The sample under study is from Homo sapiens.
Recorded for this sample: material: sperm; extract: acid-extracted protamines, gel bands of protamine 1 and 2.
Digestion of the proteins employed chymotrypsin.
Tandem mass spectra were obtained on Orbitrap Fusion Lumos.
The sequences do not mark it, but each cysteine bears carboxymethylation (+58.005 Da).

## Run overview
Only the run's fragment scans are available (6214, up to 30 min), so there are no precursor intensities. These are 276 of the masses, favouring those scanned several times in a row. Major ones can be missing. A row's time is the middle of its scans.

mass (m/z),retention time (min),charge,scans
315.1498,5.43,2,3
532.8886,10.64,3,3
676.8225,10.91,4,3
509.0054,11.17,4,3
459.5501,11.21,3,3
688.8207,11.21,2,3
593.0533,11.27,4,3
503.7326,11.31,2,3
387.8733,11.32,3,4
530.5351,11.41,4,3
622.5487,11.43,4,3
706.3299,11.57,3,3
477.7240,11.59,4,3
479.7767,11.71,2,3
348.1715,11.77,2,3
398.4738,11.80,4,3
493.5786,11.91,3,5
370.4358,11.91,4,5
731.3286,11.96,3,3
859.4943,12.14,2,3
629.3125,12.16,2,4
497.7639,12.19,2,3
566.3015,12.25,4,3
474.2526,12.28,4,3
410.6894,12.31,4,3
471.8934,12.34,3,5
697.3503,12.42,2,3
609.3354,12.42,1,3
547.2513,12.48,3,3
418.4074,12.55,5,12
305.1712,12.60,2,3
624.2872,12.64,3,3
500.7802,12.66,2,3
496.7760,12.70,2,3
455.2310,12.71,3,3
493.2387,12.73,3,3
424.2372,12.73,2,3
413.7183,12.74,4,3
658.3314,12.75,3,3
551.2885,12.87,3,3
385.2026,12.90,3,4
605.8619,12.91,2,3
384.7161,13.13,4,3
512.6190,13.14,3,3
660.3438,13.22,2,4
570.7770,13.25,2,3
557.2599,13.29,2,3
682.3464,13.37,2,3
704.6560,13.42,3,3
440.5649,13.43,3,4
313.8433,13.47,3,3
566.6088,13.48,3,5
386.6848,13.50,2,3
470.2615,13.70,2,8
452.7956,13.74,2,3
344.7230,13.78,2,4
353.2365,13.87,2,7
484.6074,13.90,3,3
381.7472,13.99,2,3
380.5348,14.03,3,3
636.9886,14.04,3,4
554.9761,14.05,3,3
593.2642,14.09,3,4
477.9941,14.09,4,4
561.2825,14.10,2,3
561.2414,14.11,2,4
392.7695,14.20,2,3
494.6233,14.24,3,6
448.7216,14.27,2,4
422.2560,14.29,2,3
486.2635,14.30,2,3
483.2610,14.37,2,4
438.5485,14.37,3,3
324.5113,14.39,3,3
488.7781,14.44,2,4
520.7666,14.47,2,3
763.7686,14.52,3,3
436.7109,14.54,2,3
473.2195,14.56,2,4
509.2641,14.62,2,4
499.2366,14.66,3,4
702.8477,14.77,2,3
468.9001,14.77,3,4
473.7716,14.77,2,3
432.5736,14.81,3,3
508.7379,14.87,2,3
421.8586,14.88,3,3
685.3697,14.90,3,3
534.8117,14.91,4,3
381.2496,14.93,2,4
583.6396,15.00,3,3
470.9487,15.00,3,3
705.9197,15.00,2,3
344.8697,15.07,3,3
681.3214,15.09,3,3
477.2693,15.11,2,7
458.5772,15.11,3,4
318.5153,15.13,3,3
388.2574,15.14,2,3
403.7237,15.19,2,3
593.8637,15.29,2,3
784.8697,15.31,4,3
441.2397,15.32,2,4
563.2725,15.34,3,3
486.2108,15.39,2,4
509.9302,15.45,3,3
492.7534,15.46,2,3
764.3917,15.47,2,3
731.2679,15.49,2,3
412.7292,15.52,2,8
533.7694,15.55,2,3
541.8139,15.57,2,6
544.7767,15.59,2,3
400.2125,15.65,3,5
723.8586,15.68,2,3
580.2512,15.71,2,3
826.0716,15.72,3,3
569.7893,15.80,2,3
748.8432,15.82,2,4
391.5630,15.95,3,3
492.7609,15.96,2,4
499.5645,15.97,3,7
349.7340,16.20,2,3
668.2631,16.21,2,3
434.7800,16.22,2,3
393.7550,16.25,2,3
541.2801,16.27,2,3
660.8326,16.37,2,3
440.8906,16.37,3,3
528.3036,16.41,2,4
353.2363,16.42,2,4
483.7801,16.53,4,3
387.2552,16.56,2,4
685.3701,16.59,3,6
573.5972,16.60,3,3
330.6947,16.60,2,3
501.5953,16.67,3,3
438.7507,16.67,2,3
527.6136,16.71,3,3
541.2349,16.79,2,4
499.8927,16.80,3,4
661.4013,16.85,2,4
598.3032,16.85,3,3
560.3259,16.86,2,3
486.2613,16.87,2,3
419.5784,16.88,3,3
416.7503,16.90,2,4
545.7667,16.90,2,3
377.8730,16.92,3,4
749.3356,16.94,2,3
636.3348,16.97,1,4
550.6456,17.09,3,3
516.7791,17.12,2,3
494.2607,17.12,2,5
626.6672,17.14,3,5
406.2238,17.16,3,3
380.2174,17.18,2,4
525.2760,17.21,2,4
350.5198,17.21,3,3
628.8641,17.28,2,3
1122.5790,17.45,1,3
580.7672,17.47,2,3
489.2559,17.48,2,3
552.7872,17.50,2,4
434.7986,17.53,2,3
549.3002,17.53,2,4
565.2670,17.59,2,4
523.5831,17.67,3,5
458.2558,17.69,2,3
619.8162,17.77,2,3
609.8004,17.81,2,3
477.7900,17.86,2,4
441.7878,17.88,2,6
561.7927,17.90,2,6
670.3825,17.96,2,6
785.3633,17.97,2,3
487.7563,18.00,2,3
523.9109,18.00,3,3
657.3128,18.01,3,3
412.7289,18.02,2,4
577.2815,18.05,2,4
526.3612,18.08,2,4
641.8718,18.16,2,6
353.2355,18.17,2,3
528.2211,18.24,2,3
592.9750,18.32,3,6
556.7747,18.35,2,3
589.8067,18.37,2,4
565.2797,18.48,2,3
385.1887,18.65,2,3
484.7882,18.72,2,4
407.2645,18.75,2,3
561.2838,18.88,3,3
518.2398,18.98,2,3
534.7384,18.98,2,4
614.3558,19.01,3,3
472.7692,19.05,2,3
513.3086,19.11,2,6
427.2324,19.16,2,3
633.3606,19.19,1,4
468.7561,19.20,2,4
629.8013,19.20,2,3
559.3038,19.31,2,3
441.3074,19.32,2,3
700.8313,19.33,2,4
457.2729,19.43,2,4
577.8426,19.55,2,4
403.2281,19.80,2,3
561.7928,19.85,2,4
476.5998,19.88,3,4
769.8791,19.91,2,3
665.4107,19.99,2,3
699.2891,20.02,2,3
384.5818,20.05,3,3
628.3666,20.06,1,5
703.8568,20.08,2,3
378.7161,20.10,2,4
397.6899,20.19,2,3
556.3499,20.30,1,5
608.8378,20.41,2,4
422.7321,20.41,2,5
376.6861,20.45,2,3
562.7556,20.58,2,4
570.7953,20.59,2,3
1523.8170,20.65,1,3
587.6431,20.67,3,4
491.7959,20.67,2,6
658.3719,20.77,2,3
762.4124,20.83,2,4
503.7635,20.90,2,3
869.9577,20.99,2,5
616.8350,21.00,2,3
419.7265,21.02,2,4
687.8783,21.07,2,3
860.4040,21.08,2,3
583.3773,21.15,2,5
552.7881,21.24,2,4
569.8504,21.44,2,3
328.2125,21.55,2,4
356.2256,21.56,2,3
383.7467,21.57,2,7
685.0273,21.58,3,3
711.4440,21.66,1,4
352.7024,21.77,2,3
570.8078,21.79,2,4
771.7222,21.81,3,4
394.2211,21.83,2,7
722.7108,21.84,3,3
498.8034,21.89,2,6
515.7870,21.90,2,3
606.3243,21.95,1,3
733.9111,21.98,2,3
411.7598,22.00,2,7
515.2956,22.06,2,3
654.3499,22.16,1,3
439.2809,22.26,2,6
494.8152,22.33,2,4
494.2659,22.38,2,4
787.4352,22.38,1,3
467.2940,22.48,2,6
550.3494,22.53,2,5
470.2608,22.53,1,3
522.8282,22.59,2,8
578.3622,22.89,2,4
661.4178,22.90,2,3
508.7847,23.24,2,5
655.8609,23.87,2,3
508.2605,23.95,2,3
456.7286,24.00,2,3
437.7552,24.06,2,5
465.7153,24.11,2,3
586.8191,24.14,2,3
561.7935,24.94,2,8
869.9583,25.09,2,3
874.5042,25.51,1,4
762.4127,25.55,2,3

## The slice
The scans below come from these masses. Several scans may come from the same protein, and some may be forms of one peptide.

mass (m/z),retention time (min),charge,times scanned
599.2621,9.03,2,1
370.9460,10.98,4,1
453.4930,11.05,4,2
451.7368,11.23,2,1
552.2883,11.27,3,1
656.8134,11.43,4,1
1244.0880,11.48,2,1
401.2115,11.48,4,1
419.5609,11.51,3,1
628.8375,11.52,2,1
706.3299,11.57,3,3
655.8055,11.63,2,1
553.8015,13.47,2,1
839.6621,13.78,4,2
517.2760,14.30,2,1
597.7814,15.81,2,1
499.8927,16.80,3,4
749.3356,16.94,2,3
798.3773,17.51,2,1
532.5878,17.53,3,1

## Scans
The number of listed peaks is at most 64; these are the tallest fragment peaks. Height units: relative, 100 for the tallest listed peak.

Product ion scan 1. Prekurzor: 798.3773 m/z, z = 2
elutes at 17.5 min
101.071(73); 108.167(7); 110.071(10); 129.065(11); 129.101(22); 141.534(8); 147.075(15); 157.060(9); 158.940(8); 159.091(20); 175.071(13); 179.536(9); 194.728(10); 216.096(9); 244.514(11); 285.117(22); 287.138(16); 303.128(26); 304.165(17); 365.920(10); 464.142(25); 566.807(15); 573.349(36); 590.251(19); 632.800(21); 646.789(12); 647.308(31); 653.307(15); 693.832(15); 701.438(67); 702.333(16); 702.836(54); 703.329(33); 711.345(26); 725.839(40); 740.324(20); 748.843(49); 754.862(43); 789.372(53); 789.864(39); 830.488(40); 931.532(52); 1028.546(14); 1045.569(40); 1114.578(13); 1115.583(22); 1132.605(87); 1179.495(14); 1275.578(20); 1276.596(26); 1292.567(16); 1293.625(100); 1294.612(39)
Hits:
* SSQCSNTEKRLWV (0.99)
Source protein: Semenogelin-2 (SEMG2, Q02383)
Labelled peaks:
304.165 → y2 +WV
573.349 → y4 +RL
701.438 → y5 +K
830.488 → y6 +E
931.532 → y7 +T
1045.569 → y8 +N
1132.605 → y9 +S
566.807 → y9++
1293.625 → y10 +C
647.308 → y10++
711.345 → y11++ +Q
754.862 → y12++ +S
175.071 → b2 +SS
303.128 → b3 +Q
464.142 → b4 +C
1179.495 → b10
590.251 → b10++
1292.567 → b11 +L
646.789 → b11++
1028.546 → y8-NH3
1114.578 → y9-H2O
1115.583 → y9-NH3
1276.596 → y10-NH3
702.333 → y11-H2O++
702.836 → y11-NH3++
157.060 → b2-H2O
285.117 → b3-H2O
1275.578 → b11-NH3
147.075 → a2
789.372 → parent-H2O++
789.864 → parent-NH3++
216.096 → SQ internal
101.071 → Q immonium
159.091 → W immonium

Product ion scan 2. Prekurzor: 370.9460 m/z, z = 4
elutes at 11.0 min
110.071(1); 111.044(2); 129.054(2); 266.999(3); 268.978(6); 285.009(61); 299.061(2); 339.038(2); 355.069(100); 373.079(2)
Hits: no peptide assigned

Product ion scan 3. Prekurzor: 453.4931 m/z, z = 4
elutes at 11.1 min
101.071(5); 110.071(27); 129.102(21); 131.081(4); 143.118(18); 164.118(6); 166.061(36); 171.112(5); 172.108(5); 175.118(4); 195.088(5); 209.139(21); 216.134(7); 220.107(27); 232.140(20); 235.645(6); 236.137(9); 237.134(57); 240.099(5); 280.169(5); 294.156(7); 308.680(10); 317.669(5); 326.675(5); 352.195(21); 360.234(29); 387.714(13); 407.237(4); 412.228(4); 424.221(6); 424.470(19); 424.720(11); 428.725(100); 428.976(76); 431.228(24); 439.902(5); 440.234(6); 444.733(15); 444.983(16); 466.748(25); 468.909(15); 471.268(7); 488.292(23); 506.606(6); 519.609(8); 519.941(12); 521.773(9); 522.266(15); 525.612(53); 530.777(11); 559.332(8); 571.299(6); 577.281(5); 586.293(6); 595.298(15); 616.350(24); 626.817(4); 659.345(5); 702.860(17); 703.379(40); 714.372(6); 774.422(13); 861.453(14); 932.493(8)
Hits:
* VHGLSKEQASASGAQKGR (0.99)
Source protein: Semenogelin-2 (SEMG2, Q02383)
Labelled peaks:
175.118 → y1 +R
232.140 → y2 +G
360.234 → y3 +K
488.292 → y4 +Q
559.332 → y5 +A
280.169 → y5++
616.350 → y6 +G
308.680 → y6++
703.379 → y7 +S
352.195 → y7++
774.422 → y8 +A
387.714 → y8++
861.453 → y9 +S
431.228 → y9++
932.493 → y10 +A
466.748 → y10++
530.777 → y11++ +Q
595.298 → y12++ +E
659.345 → y13++ +K
439.902 → y13+++
702.860 → y14++ +S
468.909 → y14+++
506.606 → y15+++ +L
525.612 → y16+++ +G
571.299 → y17+++ +H
428.725 → y17++++
237.134 → b2 +VH
294.156 → b3 +G
407.237 → b4 +L
440.234 → b8++
626.817 → b13++
172.108 → y3-NH3++
471.268 → y4-NH3
236.137 → y4-NH3++
521.773 → y11-H2O++
522.266 → y11-NH3++
586.293 → y12-H2O++
209.139 → a2
143.118 → GL-CO internal
171.112 → GL internal
195.088 → HG internal
216.134 → SK internal
101.071 → Q immonium
110.071 → H immonium
428.976 → y17++++ M+1

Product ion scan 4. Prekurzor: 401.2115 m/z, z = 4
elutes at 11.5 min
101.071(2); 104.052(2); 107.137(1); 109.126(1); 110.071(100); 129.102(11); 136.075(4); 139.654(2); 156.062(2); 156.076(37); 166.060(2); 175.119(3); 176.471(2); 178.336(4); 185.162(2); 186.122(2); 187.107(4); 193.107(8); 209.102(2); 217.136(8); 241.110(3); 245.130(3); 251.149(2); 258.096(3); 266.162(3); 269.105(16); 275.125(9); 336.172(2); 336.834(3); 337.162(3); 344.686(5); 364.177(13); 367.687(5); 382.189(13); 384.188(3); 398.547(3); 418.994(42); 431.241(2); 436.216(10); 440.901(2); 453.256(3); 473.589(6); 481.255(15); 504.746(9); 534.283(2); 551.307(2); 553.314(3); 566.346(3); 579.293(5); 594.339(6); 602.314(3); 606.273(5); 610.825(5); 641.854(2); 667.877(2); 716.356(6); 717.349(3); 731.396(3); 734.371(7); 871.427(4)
Hits:
* HMIVIHHKGGQAHH (0.99)
Source protein: Semenogelin-2 (SEMG2, Q02383)
Labelled peaks:
156.076 → y1 +H
364.177 → y3 +AH
275.125 → y5++ +GQ
606.273 → y6 +G
734.371 → y7 +K
367.687 → y7++
871.427 → y8 +H
436.216 → y8++
504.746 → y9++ +H
336.834 → y9+++
610.825 → y11++ +VI
269.105 → b2 +HM
382.189 → b3 +I
481.255 → b4 +V
594.339 → b5 +I
731.396 → b6 +H
717.349 → y7-NH3
602.314 → y11-NH3++
241.110 → a2
566.346 → a5
186.122 → KG internal
209.102 → AH internal
217.136 → MI-CO internal
245.130 → MI internal
251.149 → IH internal
266.162 → HK internal
337.162 → QAH internal
101.071 → Q immonium
104.052 → M immonium
110.071 → H immonium

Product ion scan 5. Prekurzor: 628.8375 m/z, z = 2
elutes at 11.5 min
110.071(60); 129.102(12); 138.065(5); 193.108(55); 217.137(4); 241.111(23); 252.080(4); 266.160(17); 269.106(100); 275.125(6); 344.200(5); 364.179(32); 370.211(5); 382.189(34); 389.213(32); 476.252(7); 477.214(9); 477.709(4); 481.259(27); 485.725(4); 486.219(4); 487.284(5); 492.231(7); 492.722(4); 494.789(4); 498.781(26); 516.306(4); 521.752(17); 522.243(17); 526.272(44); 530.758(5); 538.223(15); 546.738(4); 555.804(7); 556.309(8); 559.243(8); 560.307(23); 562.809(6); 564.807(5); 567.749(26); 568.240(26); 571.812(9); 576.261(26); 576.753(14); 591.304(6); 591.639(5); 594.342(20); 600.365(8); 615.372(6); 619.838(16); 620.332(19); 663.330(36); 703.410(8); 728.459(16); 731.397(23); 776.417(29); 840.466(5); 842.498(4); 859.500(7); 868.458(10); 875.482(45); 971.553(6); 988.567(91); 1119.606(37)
Against scan 4, the neutral mass is about 345.16 Da lighter. Shared peaks include that scan's b2, b3, b4, b5 and b6. Moved by the same mass: scan 4's y7 to 389.213 (y4 here), y8 to 526.272 (y5 here).
Hits:
* HMIVIHHKGGQ (0.99)
Source protein: Semenogelin-2 (SEMG2, Q02383)
Labelled peaks:
389.213 → y4
526.272 → y5 +H
663.330 → y6 +H
776.417 → y7 +I
875.482 → y8 +V
988.567 → y9 +I
494.789 → y9++
1119.606 → y10 +M
560.307 → y10++
269.106 → b2 +HM
382.189 → b3 +I
481.259 → b4 +V
594.342 → b5 +I
731.397 → b6 +H
868.458 → b7 +H
498.781 → b8++ +K
555.804 → b10++ +GG
364.179 → b3-H2O
241.111 → a2
703.410 → a6
840.466 → a7
266.160 → HK internal
275.125 → HH internal
344.200 → MIV internal
516.306 → IHHK internal
110.071 → H immonium
556.309 → b10++ M+1

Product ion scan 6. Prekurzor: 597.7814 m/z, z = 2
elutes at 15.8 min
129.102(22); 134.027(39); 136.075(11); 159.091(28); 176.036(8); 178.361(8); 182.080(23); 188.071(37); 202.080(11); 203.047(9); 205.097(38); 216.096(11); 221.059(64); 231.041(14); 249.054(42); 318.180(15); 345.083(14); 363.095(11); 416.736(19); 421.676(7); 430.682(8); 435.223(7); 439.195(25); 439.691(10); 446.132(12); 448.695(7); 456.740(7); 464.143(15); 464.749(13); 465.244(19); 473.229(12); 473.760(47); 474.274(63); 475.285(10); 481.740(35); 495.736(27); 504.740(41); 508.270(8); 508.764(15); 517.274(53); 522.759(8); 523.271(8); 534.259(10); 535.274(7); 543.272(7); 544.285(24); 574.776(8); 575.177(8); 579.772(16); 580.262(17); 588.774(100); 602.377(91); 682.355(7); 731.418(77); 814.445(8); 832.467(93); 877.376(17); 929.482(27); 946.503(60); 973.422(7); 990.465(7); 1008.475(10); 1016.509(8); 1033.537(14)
Hits:
* CSNTEKRLW (0.99)
Source protein: Semenogelin-2 (SEMG2, Q02383)
Labelled peaks:
205.097 → y1 +W
318.180 → y2 +L
602.377 → y4 +KR
731.418 → y5 +E
832.467 → y6 +T
416.736 → y6++
946.503 → y7 +N
473.760 → y7++
1033.537 → y8 +S
517.274 → y8++
249.054 → b2 +CS
363.095 → b3 +N
464.143 → b4 +T
877.376 → b7 +EKR
439.195 → b7++
990.465 → b8 +L
495.736 → b8++
929.482 → y7-NH3
464.749 → y7-H2O++
465.244 → y7-NH3++
1016.509 → y8-NH3
508.270 → y8-H2O++
508.764 → y8-NH3++
231.041 → b2-H2O
345.083 → b3-H2O
446.132 → b4-H2O
575.177 → b5-H2O
430.682 → b7-NH3++
134.027 → a1
221.059 → a2
588.774 → parent-H2O++
202.080 → SN internal
216.096 → NT internal
159.091 → W immonium

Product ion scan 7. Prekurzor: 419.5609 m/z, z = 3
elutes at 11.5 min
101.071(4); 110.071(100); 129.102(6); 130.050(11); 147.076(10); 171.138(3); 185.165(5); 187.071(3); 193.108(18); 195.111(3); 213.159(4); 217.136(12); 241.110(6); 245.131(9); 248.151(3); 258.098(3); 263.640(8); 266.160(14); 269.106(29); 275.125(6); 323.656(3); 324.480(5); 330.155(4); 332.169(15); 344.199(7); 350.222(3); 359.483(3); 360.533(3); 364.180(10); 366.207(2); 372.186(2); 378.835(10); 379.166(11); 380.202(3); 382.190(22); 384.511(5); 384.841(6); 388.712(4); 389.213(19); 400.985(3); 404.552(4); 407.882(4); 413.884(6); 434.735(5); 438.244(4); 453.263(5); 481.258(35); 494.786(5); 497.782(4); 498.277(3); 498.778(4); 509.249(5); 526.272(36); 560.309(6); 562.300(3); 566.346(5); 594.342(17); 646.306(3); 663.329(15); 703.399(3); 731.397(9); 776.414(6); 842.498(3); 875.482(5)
The same neutral mass as scan 5, at another charge and at about the same time. Shared peaks include scan 5's b8++, y4, y5, y6, y7, y8, y9++ and y10++.
Hits:
* HMIVIHHKGGQ (0.99)
Source protein: Semenogelin-2 (SEMG2, Q02383)
Labelled peaks:
147.076 → y1 +Q
389.213 → y4 +KGG
195.111 → y4++
526.272 → y5 +H
263.640 → y5++
663.329 → y6 +H
332.169 → y6++
776.414 → y7 +I
388.712 → y7++
875.482 → y8 +V
438.244 → y8++
494.786 → y9++ +I
560.309 → y10++ +M
269.106 → b2 +HM
382.190 → b3 +I
481.258 → b4 +V
594.342 → b5 +I
731.397 → b6 +H
366.207 → b6++
434.735 → b7++ +H
498.778 → b8++ +K
130.050 → y1-NH3
187.071 → y2-NH3
372.186 → y4-NH3
509.249 → y5-NH3
646.306 → y6-NH3
323.656 → y6-NH3++
364.180 → b3-H2O
241.110 → a2
453.263 → a4
566.346 → a5
413.884 → parent-NH3+++
185.165 → IV-CO internal
213.159 → IV internal
217.136 → MI-CO internal
245.131 → MI internal
266.160 → HK internal
275.125 → HH internal
344.199 → MIV internal
380.202 → HKGG internal
101.071 → Q immonium
110.071 → H immonium

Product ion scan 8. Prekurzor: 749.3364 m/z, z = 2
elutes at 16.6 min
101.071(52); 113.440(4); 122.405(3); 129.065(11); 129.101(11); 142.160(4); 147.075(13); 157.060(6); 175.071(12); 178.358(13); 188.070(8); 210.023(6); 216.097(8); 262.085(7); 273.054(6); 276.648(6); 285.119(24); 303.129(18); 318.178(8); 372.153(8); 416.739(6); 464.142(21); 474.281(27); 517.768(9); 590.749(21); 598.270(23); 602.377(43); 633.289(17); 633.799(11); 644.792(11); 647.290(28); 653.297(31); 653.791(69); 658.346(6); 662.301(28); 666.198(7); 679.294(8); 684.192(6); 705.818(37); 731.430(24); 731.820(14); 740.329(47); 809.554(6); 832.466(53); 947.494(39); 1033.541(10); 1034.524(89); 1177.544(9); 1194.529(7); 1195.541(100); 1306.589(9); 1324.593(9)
Against scan 1, the neutral mass is about 98.08 Da lighter. Shared peaks include scan 1's b2, b3 and b4. Moved by the same mass, divided by the ion's charge: that scan's y8 to 947.494 (y7 here), y9 to 1034.524 (y8 here), y9++ to 517.768 (y8++ here), y10 to 1195.541 (y9 here), y10++ to 598.270 (y9++ here).
Hits:
* SSQCSN[Deamidated]TEKRLW (0.99)
Source protein: Semenogelin-2 (SEMG2, Q02383)
Labelled peaks:
318.178 → y2 +LW
474.281 → y3 +R
602.377 → y4 +K
832.466 → y6 +TE
416.739 → y6++
947.494 → y7 +N[Deamidated]
1034.524 → y8 +S
517.768 → y8++
1195.541 → y9 +C
598.270 → y9++
662.301 → y10++ +Q
705.818 → y11++ +S
175.071 → b2 +SS
303.129 → b3 +Q
464.142 → b4 +C
666.198 → b6 +SN[Deamidated]
590.749 → b10++
647.290 → b11++ +L
653.297 → y10-H2O++
653.791 → y10-NH3++
157.060 → b2-H2O
285.119 → b3-H2O
147.075 → a2
740.329 → parent-H2O++
216.097 → SQ internal
101.071 → Q immonium

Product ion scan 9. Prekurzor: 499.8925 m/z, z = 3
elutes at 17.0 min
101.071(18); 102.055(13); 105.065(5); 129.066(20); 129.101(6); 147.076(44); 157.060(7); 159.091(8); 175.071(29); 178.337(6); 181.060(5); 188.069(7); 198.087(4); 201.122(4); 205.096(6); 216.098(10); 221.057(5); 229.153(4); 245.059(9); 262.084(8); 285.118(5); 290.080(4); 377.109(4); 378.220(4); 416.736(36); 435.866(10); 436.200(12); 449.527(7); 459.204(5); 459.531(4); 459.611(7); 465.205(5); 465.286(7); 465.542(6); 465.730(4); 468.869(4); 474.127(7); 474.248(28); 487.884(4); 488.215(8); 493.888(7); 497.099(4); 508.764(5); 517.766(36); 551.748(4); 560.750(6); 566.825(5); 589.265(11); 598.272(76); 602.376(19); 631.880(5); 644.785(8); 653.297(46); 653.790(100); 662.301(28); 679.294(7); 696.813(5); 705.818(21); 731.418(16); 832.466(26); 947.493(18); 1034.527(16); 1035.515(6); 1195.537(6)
The same neutral mass as scan 8, in a different charge state and at about the same time. Shared peaks include that scan's y6++, y7, y8, y8++, y9, y9++, y10++ and y11++.
Hits:
* SSQCSN[Deamidated]TEKRLW (0.99)
Source protein: Semenogelin-2 (SEMG2, Q02383)
Labelled peaks:
205.096 → y1 +W
602.376 → y4 +KRL
731.418 → y5 +E
832.466 → y6 +T
416.736 → y6++
947.493 → y7 +N[Deamidated]
474.248 → y7++
1034.527 → y8 +S
517.766 → y8++
1195.537 → y9 +C
598.272 → y9++
662.301 → y10++ +Q
705.818 → y11++ +S
175.071 → b2 +SS
508.764 → y8-H2O++
589.265 → y9-H2O++
653.297 → y10-H2O++
653.790 → y10-NH3++
696.813 → y11-H2O++
157.060 → b2-H2O
285.118 → b3-H2O
147.076 → a2
493.888 → parent-H2O+++
198.087 → SQ-H2O internal
216.098 → SQ internal
262.084 → QC-CO internal
290.080 → QC internal
377.109 → SQC internal
101.071 → Q immonium
102.055 → E immonium
159.091 → W immonium

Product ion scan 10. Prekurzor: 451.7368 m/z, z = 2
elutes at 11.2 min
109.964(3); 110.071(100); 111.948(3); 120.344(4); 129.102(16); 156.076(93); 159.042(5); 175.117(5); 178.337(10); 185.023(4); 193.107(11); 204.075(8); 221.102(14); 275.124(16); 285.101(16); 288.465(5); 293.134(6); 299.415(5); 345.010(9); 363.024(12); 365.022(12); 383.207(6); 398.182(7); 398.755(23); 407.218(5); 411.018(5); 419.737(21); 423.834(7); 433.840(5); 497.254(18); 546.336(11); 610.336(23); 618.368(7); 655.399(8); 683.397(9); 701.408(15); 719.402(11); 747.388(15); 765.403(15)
Hits:
* HM[Oxidation]IVIHH (0.99)
Source protein: Semenogelin-2 (SEMG2, Q02383)
Labelled peaks:
156.076 → y1 +H
293.134 → y2 +H
618.368 → y5 +IVI
765.403 → y6 +M[Oxidation]
383.207 → y6++
285.101 → b2 +HM[Oxidation]
398.182 → b3 +I
497.254 → b4 +V
610.336 → b5 +I
747.388 → b6 +H
275.124 → y2-H2O
701.408 → y6-CH4SO
221.102 → b2-CH4SO
546.336 → b5-CH4SO
683.397 → b6-CH4SO
719.402 → a6
419.737 → parent-CH4SO++
110.071 → H immonium

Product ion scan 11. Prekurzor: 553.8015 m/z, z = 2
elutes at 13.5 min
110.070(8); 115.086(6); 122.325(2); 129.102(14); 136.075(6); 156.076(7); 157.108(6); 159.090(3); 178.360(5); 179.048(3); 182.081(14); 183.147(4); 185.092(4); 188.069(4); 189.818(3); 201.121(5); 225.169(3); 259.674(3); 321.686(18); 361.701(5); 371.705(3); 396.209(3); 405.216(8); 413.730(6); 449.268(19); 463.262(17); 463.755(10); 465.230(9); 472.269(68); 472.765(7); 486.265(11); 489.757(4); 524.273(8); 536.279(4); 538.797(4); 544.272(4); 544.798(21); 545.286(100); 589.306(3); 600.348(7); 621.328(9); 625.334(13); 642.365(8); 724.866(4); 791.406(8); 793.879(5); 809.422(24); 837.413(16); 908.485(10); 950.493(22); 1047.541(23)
Hits:
* RISERPSVY (0.99)
Source protein: Cylicin-2 (CYLC2, Q14093)
Labelled peaks:
182.081 → y1 +Y
465.230 → y4 +PSV
621.328 → y5 +R
837.413 → y7 +SE
950.493 → y8 +I
486.265 → b4
642.365 → b5 +R
321.686 → b5++
413.730 → b7++ +PS
463.262 → b8++ +V
625.334 → b5-NH3
361.701 → b6-NH3++
809.422 → b7-NH3
405.216 → b7-NH3++
908.485 → b8-NH3
544.798 → parent-H2O++
545.286 → parent-NH3++
185.092 → PS internal
201.121 → IS internal
136.075 → Y immonium

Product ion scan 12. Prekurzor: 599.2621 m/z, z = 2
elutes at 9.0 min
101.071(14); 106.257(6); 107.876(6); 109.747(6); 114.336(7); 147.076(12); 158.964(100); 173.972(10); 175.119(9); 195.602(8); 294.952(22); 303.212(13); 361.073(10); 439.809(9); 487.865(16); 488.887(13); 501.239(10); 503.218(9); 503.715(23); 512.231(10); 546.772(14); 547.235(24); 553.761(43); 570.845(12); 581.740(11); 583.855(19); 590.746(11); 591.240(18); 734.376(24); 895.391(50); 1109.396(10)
Against scan 1, the neutral mass is about 398.23 Da lighter. Shifted by that mass, divided by the ion's charge: scan 1's y4 to 175.119 (y1 here), y5 to 303.212 (y2 here), y9 to 734.376 (y6 here), y10 to 895.391 (y7 here), y11++ to 512.231 (y8++ here).
Hits:
* SSQCSNTEKR (0.99)
Source protein: Semenogelin-2 (SEMG2, Q02383)
Labelled peaks:
175.119 → y1 +R
303.212 → y2 +K
734.376 → y6
895.391 → y7 +C
512.231 → y8++ +Q
503.218 → y8-H2O++
503.715 → y8-NH3++
547.235 → y9-NH3++
147.076 → a2
590.746 → parent-NH3++
101.071 → Q immonium

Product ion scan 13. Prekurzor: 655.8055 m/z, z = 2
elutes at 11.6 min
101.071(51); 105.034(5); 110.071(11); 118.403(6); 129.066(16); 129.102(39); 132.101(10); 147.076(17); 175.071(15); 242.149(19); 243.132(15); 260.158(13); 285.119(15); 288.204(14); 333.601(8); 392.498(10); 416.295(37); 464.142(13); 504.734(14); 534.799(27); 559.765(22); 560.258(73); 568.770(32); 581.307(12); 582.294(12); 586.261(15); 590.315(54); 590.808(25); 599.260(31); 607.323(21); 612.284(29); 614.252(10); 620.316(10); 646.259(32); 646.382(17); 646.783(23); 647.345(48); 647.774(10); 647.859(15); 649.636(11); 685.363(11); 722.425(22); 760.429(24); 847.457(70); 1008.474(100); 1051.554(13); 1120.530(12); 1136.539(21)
Relative to scan 12, this peptide measures about 113.09 Da heavier. Shifted by that mass, divided by the ion's charge: that scan's y1 to 288.204 (y2 here), y2 to 416.295 (y3 here), y6 to 847.457 (y7 here), y7 to 1008.474 (y8 here), y8++ to 568.770 (y9++ here).
Hits:
* SSQCSNTEKRL (0.99)
Source protein: Semenogelin-2 (SEMG2, Q02383)
Labelled peaks:
132.101 → y1 +L
288.204 → y2 +R
416.295 → y3 +K
646.382 → y5 +TE
760.429 → y6 +N
847.457 → y7 +S
1008.474 → y8 +C
504.734 → y8++
1136.539 → y9 +Q
568.770 → y9++
612.284 → y10++ +S
175.071 → b2 +SS
464.142 → b4 +QC
559.765 → y9-H2O++
560.258 → y9-NH3++
285.119 → b3-H2O
147.076 → a2
101.071 → Q immonium

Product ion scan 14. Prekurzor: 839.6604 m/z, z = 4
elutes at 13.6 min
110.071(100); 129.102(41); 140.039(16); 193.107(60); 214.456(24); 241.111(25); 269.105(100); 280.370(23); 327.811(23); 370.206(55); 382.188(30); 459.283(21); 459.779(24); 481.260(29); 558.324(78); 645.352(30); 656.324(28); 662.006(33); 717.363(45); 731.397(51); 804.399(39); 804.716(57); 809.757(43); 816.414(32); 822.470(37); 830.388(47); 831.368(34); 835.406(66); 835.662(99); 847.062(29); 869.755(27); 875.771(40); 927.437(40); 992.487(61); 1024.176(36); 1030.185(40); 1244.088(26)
Hits:
* HMIVIHHKGGQAHHGTQNPSQDQGNSPSGKGL as its M+1 isotope (0.75)
* HMIVIHHKGGQAHHGTQNPSQ[Deamidated]DQGNSPSGKGL (0.05)
* HMIVIHHKGGQAHHGTQNPSQDQ[Deamidated]GNSPSGKGL (0.05)
Source protein: Semenogelin-2 (SEMG2, Q02383)
Labelled peaks (first sequence):
558.324 → y6
645.352 → y7 +S
816.414 → y9 +GN
1244.088 → y25++
269.105 → b2 +HM
382.188 → b3 +I
481.260 → b4 +V
731.397 → b6 +IH
992.487 → b18++
662.006 → b18+++
804.399 → b22+++
847.062 → b23+++ +Q
927.437 → y10-NH3
241.111 → a2
370.206 → PSGK internal
110.071 → H immonium

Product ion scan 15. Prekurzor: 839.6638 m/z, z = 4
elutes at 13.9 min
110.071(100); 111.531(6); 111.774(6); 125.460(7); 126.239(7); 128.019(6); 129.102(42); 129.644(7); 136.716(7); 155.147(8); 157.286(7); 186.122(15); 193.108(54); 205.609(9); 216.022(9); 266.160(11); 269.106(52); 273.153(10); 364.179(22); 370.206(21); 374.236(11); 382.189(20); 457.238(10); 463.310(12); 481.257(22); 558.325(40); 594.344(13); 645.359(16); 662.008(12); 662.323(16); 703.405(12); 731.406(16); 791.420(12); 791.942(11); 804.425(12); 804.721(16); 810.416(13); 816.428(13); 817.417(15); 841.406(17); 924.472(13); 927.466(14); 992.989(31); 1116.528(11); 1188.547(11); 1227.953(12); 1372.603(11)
Hits:
* HMIVIHHKGGQAHHGTQNPSQDQGNSPSGKGL as its M+1 isotope (0.80)
Source protein: Semenogelin-2 (SEMG2, Q02383), if the peptide is right
Labelled peaks:
374.236 → y4
558.325 → y6 +PS
645.359 → y7 +S
816.428 → y9 +GN
269.106 → b2 +HM
382.189 → b3 +I
481.257 → b4 +V
594.344 → b5 +I
731.406 → b6 +H
662.008 → b18+++
927.466 → y10-NH3
364.179 → b3-H2O
703.405 → a6
186.122 → KG internal
266.160 → HK internal
370.206 → PSGK internal
110.071 → H immonium

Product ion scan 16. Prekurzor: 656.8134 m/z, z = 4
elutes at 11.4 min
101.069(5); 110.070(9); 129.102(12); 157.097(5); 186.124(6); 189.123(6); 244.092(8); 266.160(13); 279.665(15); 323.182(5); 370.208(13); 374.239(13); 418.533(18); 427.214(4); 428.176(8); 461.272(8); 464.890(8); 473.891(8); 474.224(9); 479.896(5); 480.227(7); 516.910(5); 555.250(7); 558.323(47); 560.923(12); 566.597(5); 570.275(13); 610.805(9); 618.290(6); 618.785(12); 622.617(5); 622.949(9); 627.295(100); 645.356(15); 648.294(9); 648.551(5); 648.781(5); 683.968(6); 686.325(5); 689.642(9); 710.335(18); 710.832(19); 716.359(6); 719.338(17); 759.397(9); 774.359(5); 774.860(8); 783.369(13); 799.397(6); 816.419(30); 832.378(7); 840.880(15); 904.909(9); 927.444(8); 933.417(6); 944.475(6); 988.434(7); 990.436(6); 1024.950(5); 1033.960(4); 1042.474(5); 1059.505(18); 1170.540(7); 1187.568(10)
Hits:
* HKGGQAHHGTQNPSQDQGNSPSGKGL (0.99)
Source protein: Semenogelin-2 (SEMG2, Q02383)
Labelled peaks:
189.123 → y2 +GL
374.239 → y4 +GK
461.272 → y5 +S
558.323 → y6 +P
279.665 → y6++
645.356 → y7 +S
759.397 → y8 +N
816.419 → y9 +G
944.475 → y10 +Q
1059.505 → y11 +D
1187.568 → y12 +Q
686.325 → y14++ +PS
266.160 → b2 +HK
323.182 → b3 +G
716.359 → b7
427.214 → b8++ +H
570.275 → b11++ +GTQ
627.295 → b12++ +N
418.533 → b12+++
719.338 → b14++ +PS
479.896 → b14+++
783.369 → b15++ +Q
840.880 → b16++ +D
560.923 → b16+++
904.909 → b17++ +Q
933.417 → b18++ +G
622.617 → b18+++
990.436 → b19++ +N
1033.960 → b20++ +S
689.642 → b20+++
799.397 → y9-NH3
927.444 → y10-NH3
1042.474 → y11-NH3
1170.540 → y12-NH3
618.290 → b12-H2O++
618.785 → b12-NH3++
710.335 → b14-H2O++
710.832 → b14-NH3++
774.359 → b15-H2O++
774.860 → b15-NH3++
1024.950 → b20-H2O++
186.124 → KG internal
244.092 → QD internal
370.208 → PSGK internal
428.176 → PSQD internal
101.069 → Q immonium
110.070 → H immonium
480.227 → b14+++ M+1
622.949 → b18+++ M+1

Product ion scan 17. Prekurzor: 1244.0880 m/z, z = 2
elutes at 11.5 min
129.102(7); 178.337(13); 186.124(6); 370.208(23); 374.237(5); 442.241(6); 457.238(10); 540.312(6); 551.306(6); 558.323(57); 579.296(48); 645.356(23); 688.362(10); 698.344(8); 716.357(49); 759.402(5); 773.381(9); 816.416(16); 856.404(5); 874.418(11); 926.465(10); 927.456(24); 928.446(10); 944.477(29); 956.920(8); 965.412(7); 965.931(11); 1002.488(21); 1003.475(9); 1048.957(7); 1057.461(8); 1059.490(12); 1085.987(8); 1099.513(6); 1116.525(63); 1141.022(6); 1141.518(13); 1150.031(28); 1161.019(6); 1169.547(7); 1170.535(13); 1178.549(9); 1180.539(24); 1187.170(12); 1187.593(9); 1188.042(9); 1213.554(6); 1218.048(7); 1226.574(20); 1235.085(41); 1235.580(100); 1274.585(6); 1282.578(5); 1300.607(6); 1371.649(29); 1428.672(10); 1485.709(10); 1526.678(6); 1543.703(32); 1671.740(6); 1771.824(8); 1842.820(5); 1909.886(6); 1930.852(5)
Compared with scan 16, the neutral mass is about 137.06 Da lighter. The peaks in common include scan 16's y4, y6, y7, y8, y9, y10 and y11. Moved by the same mass, divided by the ion's charge: scan 16's b3 to 186.124 (b2 here), b7 to 579.296 (b6 here), b20++ to 965.412 (b19++ here).
Hits:
* KGGQAHHGTQNPSQDQGNSPSGKGL (0.99)
Source protein: Semenogelin-2 (SEMG2, Q02383)
Labelled peaks:
374.237 → y4
558.323 → y6 +PS
645.356 → y7 +S
759.402 → y8 +N
816.416 → y9 +G
944.477 → y10 +Q
1059.490 → y11 +D
1274.585 → y13 +SQ
1371.649 → y14 +P
1485.709 → y15 +N
1771.824 → y18 +GTQ
186.124 → b2 +KG
442.241 → b5 +GQA
579.296 → b6 +H
716.357 → b7 +H
773.381 → b8 +G
874.418 → b9 +T
1002.488 → b10 +Q
1116.525 → b11 +N
1300.607 → b13 +PS
1428.672 → b14 +Q
1543.703 → b15 +D
1671.740 → b16 +Q
1842.820 → b18 +GN
965.412 → b19++ +S
1057.461 → b21++ +PS
1085.987 → b22++ +G
1150.031 → b23++ +K
1178.549 → b24++ +G
540.312 → y6-H2O
926.465 → y10-H2O
927.456 → y10-NH3
1169.547 → y12-H2O
1170.535 → y12-NH3
698.344 → b7-H2O
856.404 → b9-H2O
1099.513 → b11-NH3
1282.578 → b13-H2O
1526.678 → b15-NH3
956.920 → b19-NH3++
1048.957 → b21-NH3++
1141.022 → b23-H2O++
1141.518 → b23-NH3++
551.306 → a6
688.362 → a7
1235.085 → parent-H2O++
1235.580 → parent-NH3++
370.208 → PSGK internal

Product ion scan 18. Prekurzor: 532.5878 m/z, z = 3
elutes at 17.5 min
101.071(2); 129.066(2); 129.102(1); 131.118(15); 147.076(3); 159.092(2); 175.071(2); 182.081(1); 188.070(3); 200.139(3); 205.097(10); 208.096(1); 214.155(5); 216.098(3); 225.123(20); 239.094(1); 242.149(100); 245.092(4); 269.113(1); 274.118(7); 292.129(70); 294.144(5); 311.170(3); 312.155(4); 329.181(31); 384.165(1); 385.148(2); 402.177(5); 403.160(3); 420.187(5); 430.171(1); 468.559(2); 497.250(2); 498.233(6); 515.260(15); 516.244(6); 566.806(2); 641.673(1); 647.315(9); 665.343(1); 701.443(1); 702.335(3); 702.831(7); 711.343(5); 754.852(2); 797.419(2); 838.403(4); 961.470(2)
The same neutral mass as scan 1, in a different charge state and at about the same time. The peaks in common include that scan's b2, y5, y9++, y10++, y11++ and y12++.
Hits:
* SSQCSNTEKRLWV (0.90)
Source protein: Semenogelin-2 (SEMG2, Q02383)
Labelled peaks:
701.443 → y5
566.806 → y9++
647.315 → y10++ +C
711.343 → y11++ +Q
754.852 → y12++ +S
175.071 → b2 +SS
702.335 → y11-H2O++
702.831 → y11-NH3++
147.076 → a2
101.071 → Q immonium
159.092 → W immonium

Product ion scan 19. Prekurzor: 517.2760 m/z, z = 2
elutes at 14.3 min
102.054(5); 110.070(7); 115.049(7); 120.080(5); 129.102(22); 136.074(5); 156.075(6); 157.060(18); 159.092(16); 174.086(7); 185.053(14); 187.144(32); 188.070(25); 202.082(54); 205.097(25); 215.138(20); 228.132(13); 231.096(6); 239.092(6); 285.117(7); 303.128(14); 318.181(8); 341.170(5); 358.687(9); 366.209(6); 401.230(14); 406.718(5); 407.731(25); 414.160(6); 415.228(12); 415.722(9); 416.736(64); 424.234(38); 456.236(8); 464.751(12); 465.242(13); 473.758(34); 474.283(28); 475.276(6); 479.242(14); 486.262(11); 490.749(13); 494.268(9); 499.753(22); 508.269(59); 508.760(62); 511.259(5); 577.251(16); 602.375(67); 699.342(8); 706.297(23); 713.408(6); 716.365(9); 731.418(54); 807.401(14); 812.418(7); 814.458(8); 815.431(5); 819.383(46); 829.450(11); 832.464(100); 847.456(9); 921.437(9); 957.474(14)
Compared with scan 6, this peptide measures about 161.01 Da lighter. The peaks in common include scan 6's y1, y2, y4, y5, y6, y6++ and y7++. Moved by the same mass, divided by the ion's charge: scan 6's b3 to 202.082 (b2 here), b4 to 303.128 (b3 here), b7 to 716.365 (b6 here), b7++ to 358.687 (b6++ here), b8 to 829.450 (b7 here).
Hits:
* SNTEKRLW (0.99)
Source protein: Semenogelin-2 (SEMG2, Q02383)
Labelled peaks:
205.097 → y1 +W
318.181 → y2 +L
474.283 → y3 +R
602.375 → y4 +K
731.418 → y5 +E
366.209 → y5++
832.464 → y6 +T
416.736 → y6++
473.758 → y7++ +N
202.082 → b2 +SN
303.128 → b3 +T
716.365 → b6 +EKR
358.687 → b6++
829.450 → b7 +L
415.228 → b7++
713.408 → y5-H2O
814.458 → y6-H2O
815.431 → y6-NH3
407.731 → y6-H2O++
464.751 → y7-H2O++
465.242 → y7-NH3++
185.053 → b2-NH3
285.117 → b3-H2O
414.160 → b4-H2O
699.342 → b6-NH3
812.418 → b7-NH3
406.718 → b7-NH3++
174.086 → a2
508.269 → parent-H2O++
508.760 → parent-NH3++
231.096 → TE internal
102.054 → E immonium
159.092 → W immonium

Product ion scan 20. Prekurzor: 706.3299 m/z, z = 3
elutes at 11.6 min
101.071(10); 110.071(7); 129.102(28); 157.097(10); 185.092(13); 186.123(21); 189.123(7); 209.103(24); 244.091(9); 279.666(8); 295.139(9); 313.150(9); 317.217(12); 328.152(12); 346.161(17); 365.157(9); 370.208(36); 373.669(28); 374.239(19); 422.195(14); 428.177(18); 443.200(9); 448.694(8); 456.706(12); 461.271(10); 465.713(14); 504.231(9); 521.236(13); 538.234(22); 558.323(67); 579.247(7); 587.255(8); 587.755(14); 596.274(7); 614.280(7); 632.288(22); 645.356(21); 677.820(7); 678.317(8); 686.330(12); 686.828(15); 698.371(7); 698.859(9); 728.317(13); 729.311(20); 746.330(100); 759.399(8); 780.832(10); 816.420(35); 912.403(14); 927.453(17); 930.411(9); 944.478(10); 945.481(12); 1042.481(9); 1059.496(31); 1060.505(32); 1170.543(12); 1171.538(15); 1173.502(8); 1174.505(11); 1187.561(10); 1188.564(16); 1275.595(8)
Compared with scan 17, the neutral mass is about 370.19 Da lighter. Shared peaks include scan 17's y4, y6, y7, y8, y9, y10 and y11. Shifted by that mass: that scan's b6 to 209.103 (b2 here), b7 to 346.161 (b3 here), b9 to 504.231 (b5 here), b10 to 632.288 (b6 here), b11 to 746.330 (b7 here).
Hits:
* AHHGTQNPSQDQGNSPSGKGL (0.99)
Source protein: Semenogelin-2 (SEMG2, Q02383)
Labelled peaks:
189.123 → y2 +GL
317.217 → y3 +K
374.239 → y4 +G
461.271 → y5 +S
558.323 → y6 +P
279.666 → y6++
645.356 → y7 +S
759.399 → y8 +N
816.420 → y9 +G
944.478 → y10 +Q
1059.496 → y11 +D
1187.561 → y12 +Q
686.330 → y14++ +PS
209.103 → b2 +AH
346.161 → b3 +H
504.231 → b5 +GT
632.288 → b6 +Q
746.330 → b7 +N
373.669 → b7++
422.195 → b8++ +P
930.411 → b9 +S
465.713 → b9++
1173.502 → b11 +QD
587.255 → b11++
927.453 → y10-NH3
1042.481 → y11-NH3
1170.543 → y12-NH3
677.820 → y14-NH3++
328.152 → b3-H2O
614.280 → b6-H2O
728.317 → b7-H2O
729.311 → b7-NH3
365.157 → b7-NH3++
912.403 → b9-H2O
456.706 → b9-H2O++
157.097 → PS-CO internal
185.092 → PS internal
186.123 → GK internal
244.091 → QD internal
295.139 → PSQ-H2O internal
313.150 → PSQ internal
370.208 → PSGK internal
428.177 → PSQD internal
101.071 → Q immonium
110.071 → H immonium
678.317 → y14-NH3++ M+1
686.828 → y14++ M+1
1060.505 → y11 M+1
1171.538 → y12-NH3 M+1
1174.505 → b11 M+1

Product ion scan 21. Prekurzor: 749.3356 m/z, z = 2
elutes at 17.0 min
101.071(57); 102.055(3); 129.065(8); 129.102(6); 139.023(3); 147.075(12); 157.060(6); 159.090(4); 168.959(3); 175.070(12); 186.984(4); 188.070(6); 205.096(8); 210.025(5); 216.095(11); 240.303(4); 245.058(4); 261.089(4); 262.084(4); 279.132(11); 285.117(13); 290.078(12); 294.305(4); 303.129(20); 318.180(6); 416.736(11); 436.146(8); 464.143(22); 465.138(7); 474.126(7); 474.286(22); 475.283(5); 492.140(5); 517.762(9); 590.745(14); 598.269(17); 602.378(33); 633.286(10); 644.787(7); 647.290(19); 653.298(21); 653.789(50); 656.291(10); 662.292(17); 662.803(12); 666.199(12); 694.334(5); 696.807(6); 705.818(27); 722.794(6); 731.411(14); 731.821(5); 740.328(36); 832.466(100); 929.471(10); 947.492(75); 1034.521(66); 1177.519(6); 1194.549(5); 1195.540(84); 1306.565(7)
The same neutral mass as scan 9, at another charge and at about the same time. Recurring here: that scan's y6++, y7, y8, y8++, y9, y9++, y10++ and y11++.
Hits:
* SSQCSN[Deamidated]TEKRLW (0.99)
Source protein: Semenogelin-2 (SEMG2, Q02383)
Labelled peaks:
205.096 → y1 +W
318.180 → y2 +L
474.286 → y3 +R
602.378 → y4 +K
731.411 → y5 +E
832.466 → y6 +T
416.736 → y6++
947.492 → y7 +N[Deamidated]
1034.521 → y8 +S
517.762 → y8++
1195.540 → y9 +C
598.269 → y9++
662.292 → y10++ +Q
705.818 → y11++ +S
175.070 → b2 +SS
303.129 → b3 +Q
464.143 → b4 +C
666.199 → b6 +SN[Deamidated]
590.745 → b10++
647.290 → b11++ +L
929.471 → y7-H2O
1177.519 → y9-H2O
1306.565 → y10-NH3
653.298 → y10-H2O++
653.789 → y10-NH3++
696.807 → y11-H2O++
157.060 → b2-H2O
285.117 → b3-H2O
147.075 → a2
436.146 → a4
740.328 → parent-H2O++
216.095 → SQ internal
262.084 → QC-CO internal
290.078 → QC internal
492.140 → QCSN[Deamidated] internal
101.071 → Q immonium
102.055 → E immonium
159.090 → W immonium

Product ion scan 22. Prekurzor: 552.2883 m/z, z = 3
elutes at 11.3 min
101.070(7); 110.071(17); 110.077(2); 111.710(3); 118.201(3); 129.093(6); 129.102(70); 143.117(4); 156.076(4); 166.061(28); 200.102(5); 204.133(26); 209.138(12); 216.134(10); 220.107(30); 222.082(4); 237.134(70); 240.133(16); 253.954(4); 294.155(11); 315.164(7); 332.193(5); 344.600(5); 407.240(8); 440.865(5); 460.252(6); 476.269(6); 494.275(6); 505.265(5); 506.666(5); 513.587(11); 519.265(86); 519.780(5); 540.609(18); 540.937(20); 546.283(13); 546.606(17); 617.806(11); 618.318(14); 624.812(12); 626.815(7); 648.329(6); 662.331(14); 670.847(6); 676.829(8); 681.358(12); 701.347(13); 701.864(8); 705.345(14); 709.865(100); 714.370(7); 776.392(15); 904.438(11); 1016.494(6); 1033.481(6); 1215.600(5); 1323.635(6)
Against scan 3, this peptide measures about 156.10 Da lighter. The peaks in common include scan 3's b2, b3, b4 and b13++. Moved by the same mass: scan 3's y3 to 204.133 (y2 here), y4 to 332.193 (y3 here), y6 to 460.252 (y5 here), y8 to 618.318 (y7 here), y9 to 705.345 (y8 here).
Hits:
* VHGLSKEQASASGAQKG (0.99)
Source protein: Semenogelin-2 (SEMG2, Q02383)
Labelled peaks:
204.133 → y2 +KG
332.193 → y3 +Q
460.252 → y5 +GA
618.318 → y7 +AS
705.345 → y8 +S
776.392 → y9 +A
904.438 → y10 +Q
1033.481 → y11 +E
624.812 → y13++ +SK
681.358 → y14++ +L
709.865 → y15++ +G
237.134 → b2 +VH
294.155 → b3 +G
407.240 → b4 +L
494.275 → b5 +S
519.265 → b10++
626.815 → b13++ +ASG
662.331 → b14++ +A
315.164 → y3-NH3
701.347 → y15-NH3++
476.269 → b5-H2O
617.806 → b13-H2O++
209.138 → a2
546.283 → parent-H2O+++
546.606 → parent-NH3+++
200.102 → QA internal
216.134 → SK internal
101.070 → Q immonium
110.071 → H immonium

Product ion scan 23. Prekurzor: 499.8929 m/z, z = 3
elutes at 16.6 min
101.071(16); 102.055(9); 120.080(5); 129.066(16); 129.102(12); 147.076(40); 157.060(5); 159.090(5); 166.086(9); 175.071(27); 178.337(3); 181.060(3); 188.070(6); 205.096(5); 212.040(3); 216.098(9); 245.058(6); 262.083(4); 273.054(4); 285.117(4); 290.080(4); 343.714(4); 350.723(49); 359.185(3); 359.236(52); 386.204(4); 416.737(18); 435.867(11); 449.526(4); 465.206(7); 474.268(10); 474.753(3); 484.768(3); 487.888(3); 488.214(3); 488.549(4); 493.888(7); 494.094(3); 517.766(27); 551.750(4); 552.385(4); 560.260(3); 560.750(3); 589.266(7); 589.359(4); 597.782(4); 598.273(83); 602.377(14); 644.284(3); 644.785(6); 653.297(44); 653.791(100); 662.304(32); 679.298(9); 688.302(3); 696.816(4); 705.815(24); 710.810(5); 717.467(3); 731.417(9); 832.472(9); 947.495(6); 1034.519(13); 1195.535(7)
The same neutral mass as scan 21, at another charge and at about the same time. The peaks in common include scan 21's y6++, y7, y8, y8++, y9, y9++, y10++ and y11++.
Hits:
* SSQCSN[Deamidated]TEKRLW (0.99)
Source protein: Semenogelin-2 (SEMG2, Q02383)
Labelled peaks:
205.096 → y1 +W
602.377 → y4 +KRL
731.417 → y5 +E
832.472 → y6 +T
416.737 → y6++
947.495 → y7 +N[Deamidated]
1034.519 → y8 +S
517.766 → y8++
1195.535 → y9 +C
598.273 → y9++
662.304 → y10++ +Q
705.815 → y11++ +S
175.071 → b2 +SS
589.266 → y9-H2O++
653.297 → y10-H2O++
653.791 → y10-NH3++
696.816 → y11-H2O++
157.060 → b2-H2O
285.117 → b3-H2O
147.076 → a2
493.888 → parent-H2O+++
216.098 → SQ internal
262.083 → QC-CO internal
290.080 → QC internal
101.071 → Q immonium
102.055 → E immonium
159.090 → W immonium

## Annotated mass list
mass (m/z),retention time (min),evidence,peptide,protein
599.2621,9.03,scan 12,SSQCSNTEKR,SEMG2
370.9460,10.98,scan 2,unlabelled,-
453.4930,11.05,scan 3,VHGLSKEQASASGAQKGR,SEMG2
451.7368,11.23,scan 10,HM[Oxidation]IVIHH,SEMG2
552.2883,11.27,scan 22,VHGLSKEQASASGAQKG,SEMG2
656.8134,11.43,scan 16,HKGGQAHHGTQNPSQDQGNSPSGKGL,SEMG2
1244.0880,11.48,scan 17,KGGQAHHGTQNPSQDQGNSPSGKGL,SEMG2
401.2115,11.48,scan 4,HMIVIHHKGGQAHH,SEMG2
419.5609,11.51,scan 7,HMIVIHHKGGQ,SEMG2
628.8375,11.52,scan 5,HMIVIHHKGGQ,SEMG2
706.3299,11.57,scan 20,AHHGTQNPSQDQGNSPSGKGL,SEMG2
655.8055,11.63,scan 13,SSQCSNTEKRL,SEMG2
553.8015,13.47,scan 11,RISERPSVY,CYLC2
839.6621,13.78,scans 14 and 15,HMIVIHHKGGQAHHGTQNPSQDQGNSPSGKGL as its M+1 isotope (uncertain),"SEMG2, if the peptide is right"
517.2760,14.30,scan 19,SNTEKRLW,SEMG2
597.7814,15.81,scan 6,CSNTEKRLW,SEMG2
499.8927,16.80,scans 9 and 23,SSQCSN[Deamidated]TEKRLW,SEMG2
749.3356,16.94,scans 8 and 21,SSQCSN[Deamidated]TEKRLW,SEMG2
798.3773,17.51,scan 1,SSQCSNTEKRLWV,SEMG2
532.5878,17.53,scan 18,SSQCSNTEKRLWV,SEMG2

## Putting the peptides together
- Scans 1, 3, 4, 5, 6, 7, 8, 9, 10, 12, 13, 14, 16, 17, 18, 19, 20, 21, 22 and 23: 15 peptides of Semenogelin-2 (SEMG2, Q02383). These scans cover residues 124-185 of its 582 residues. Scan 15 may belong here too.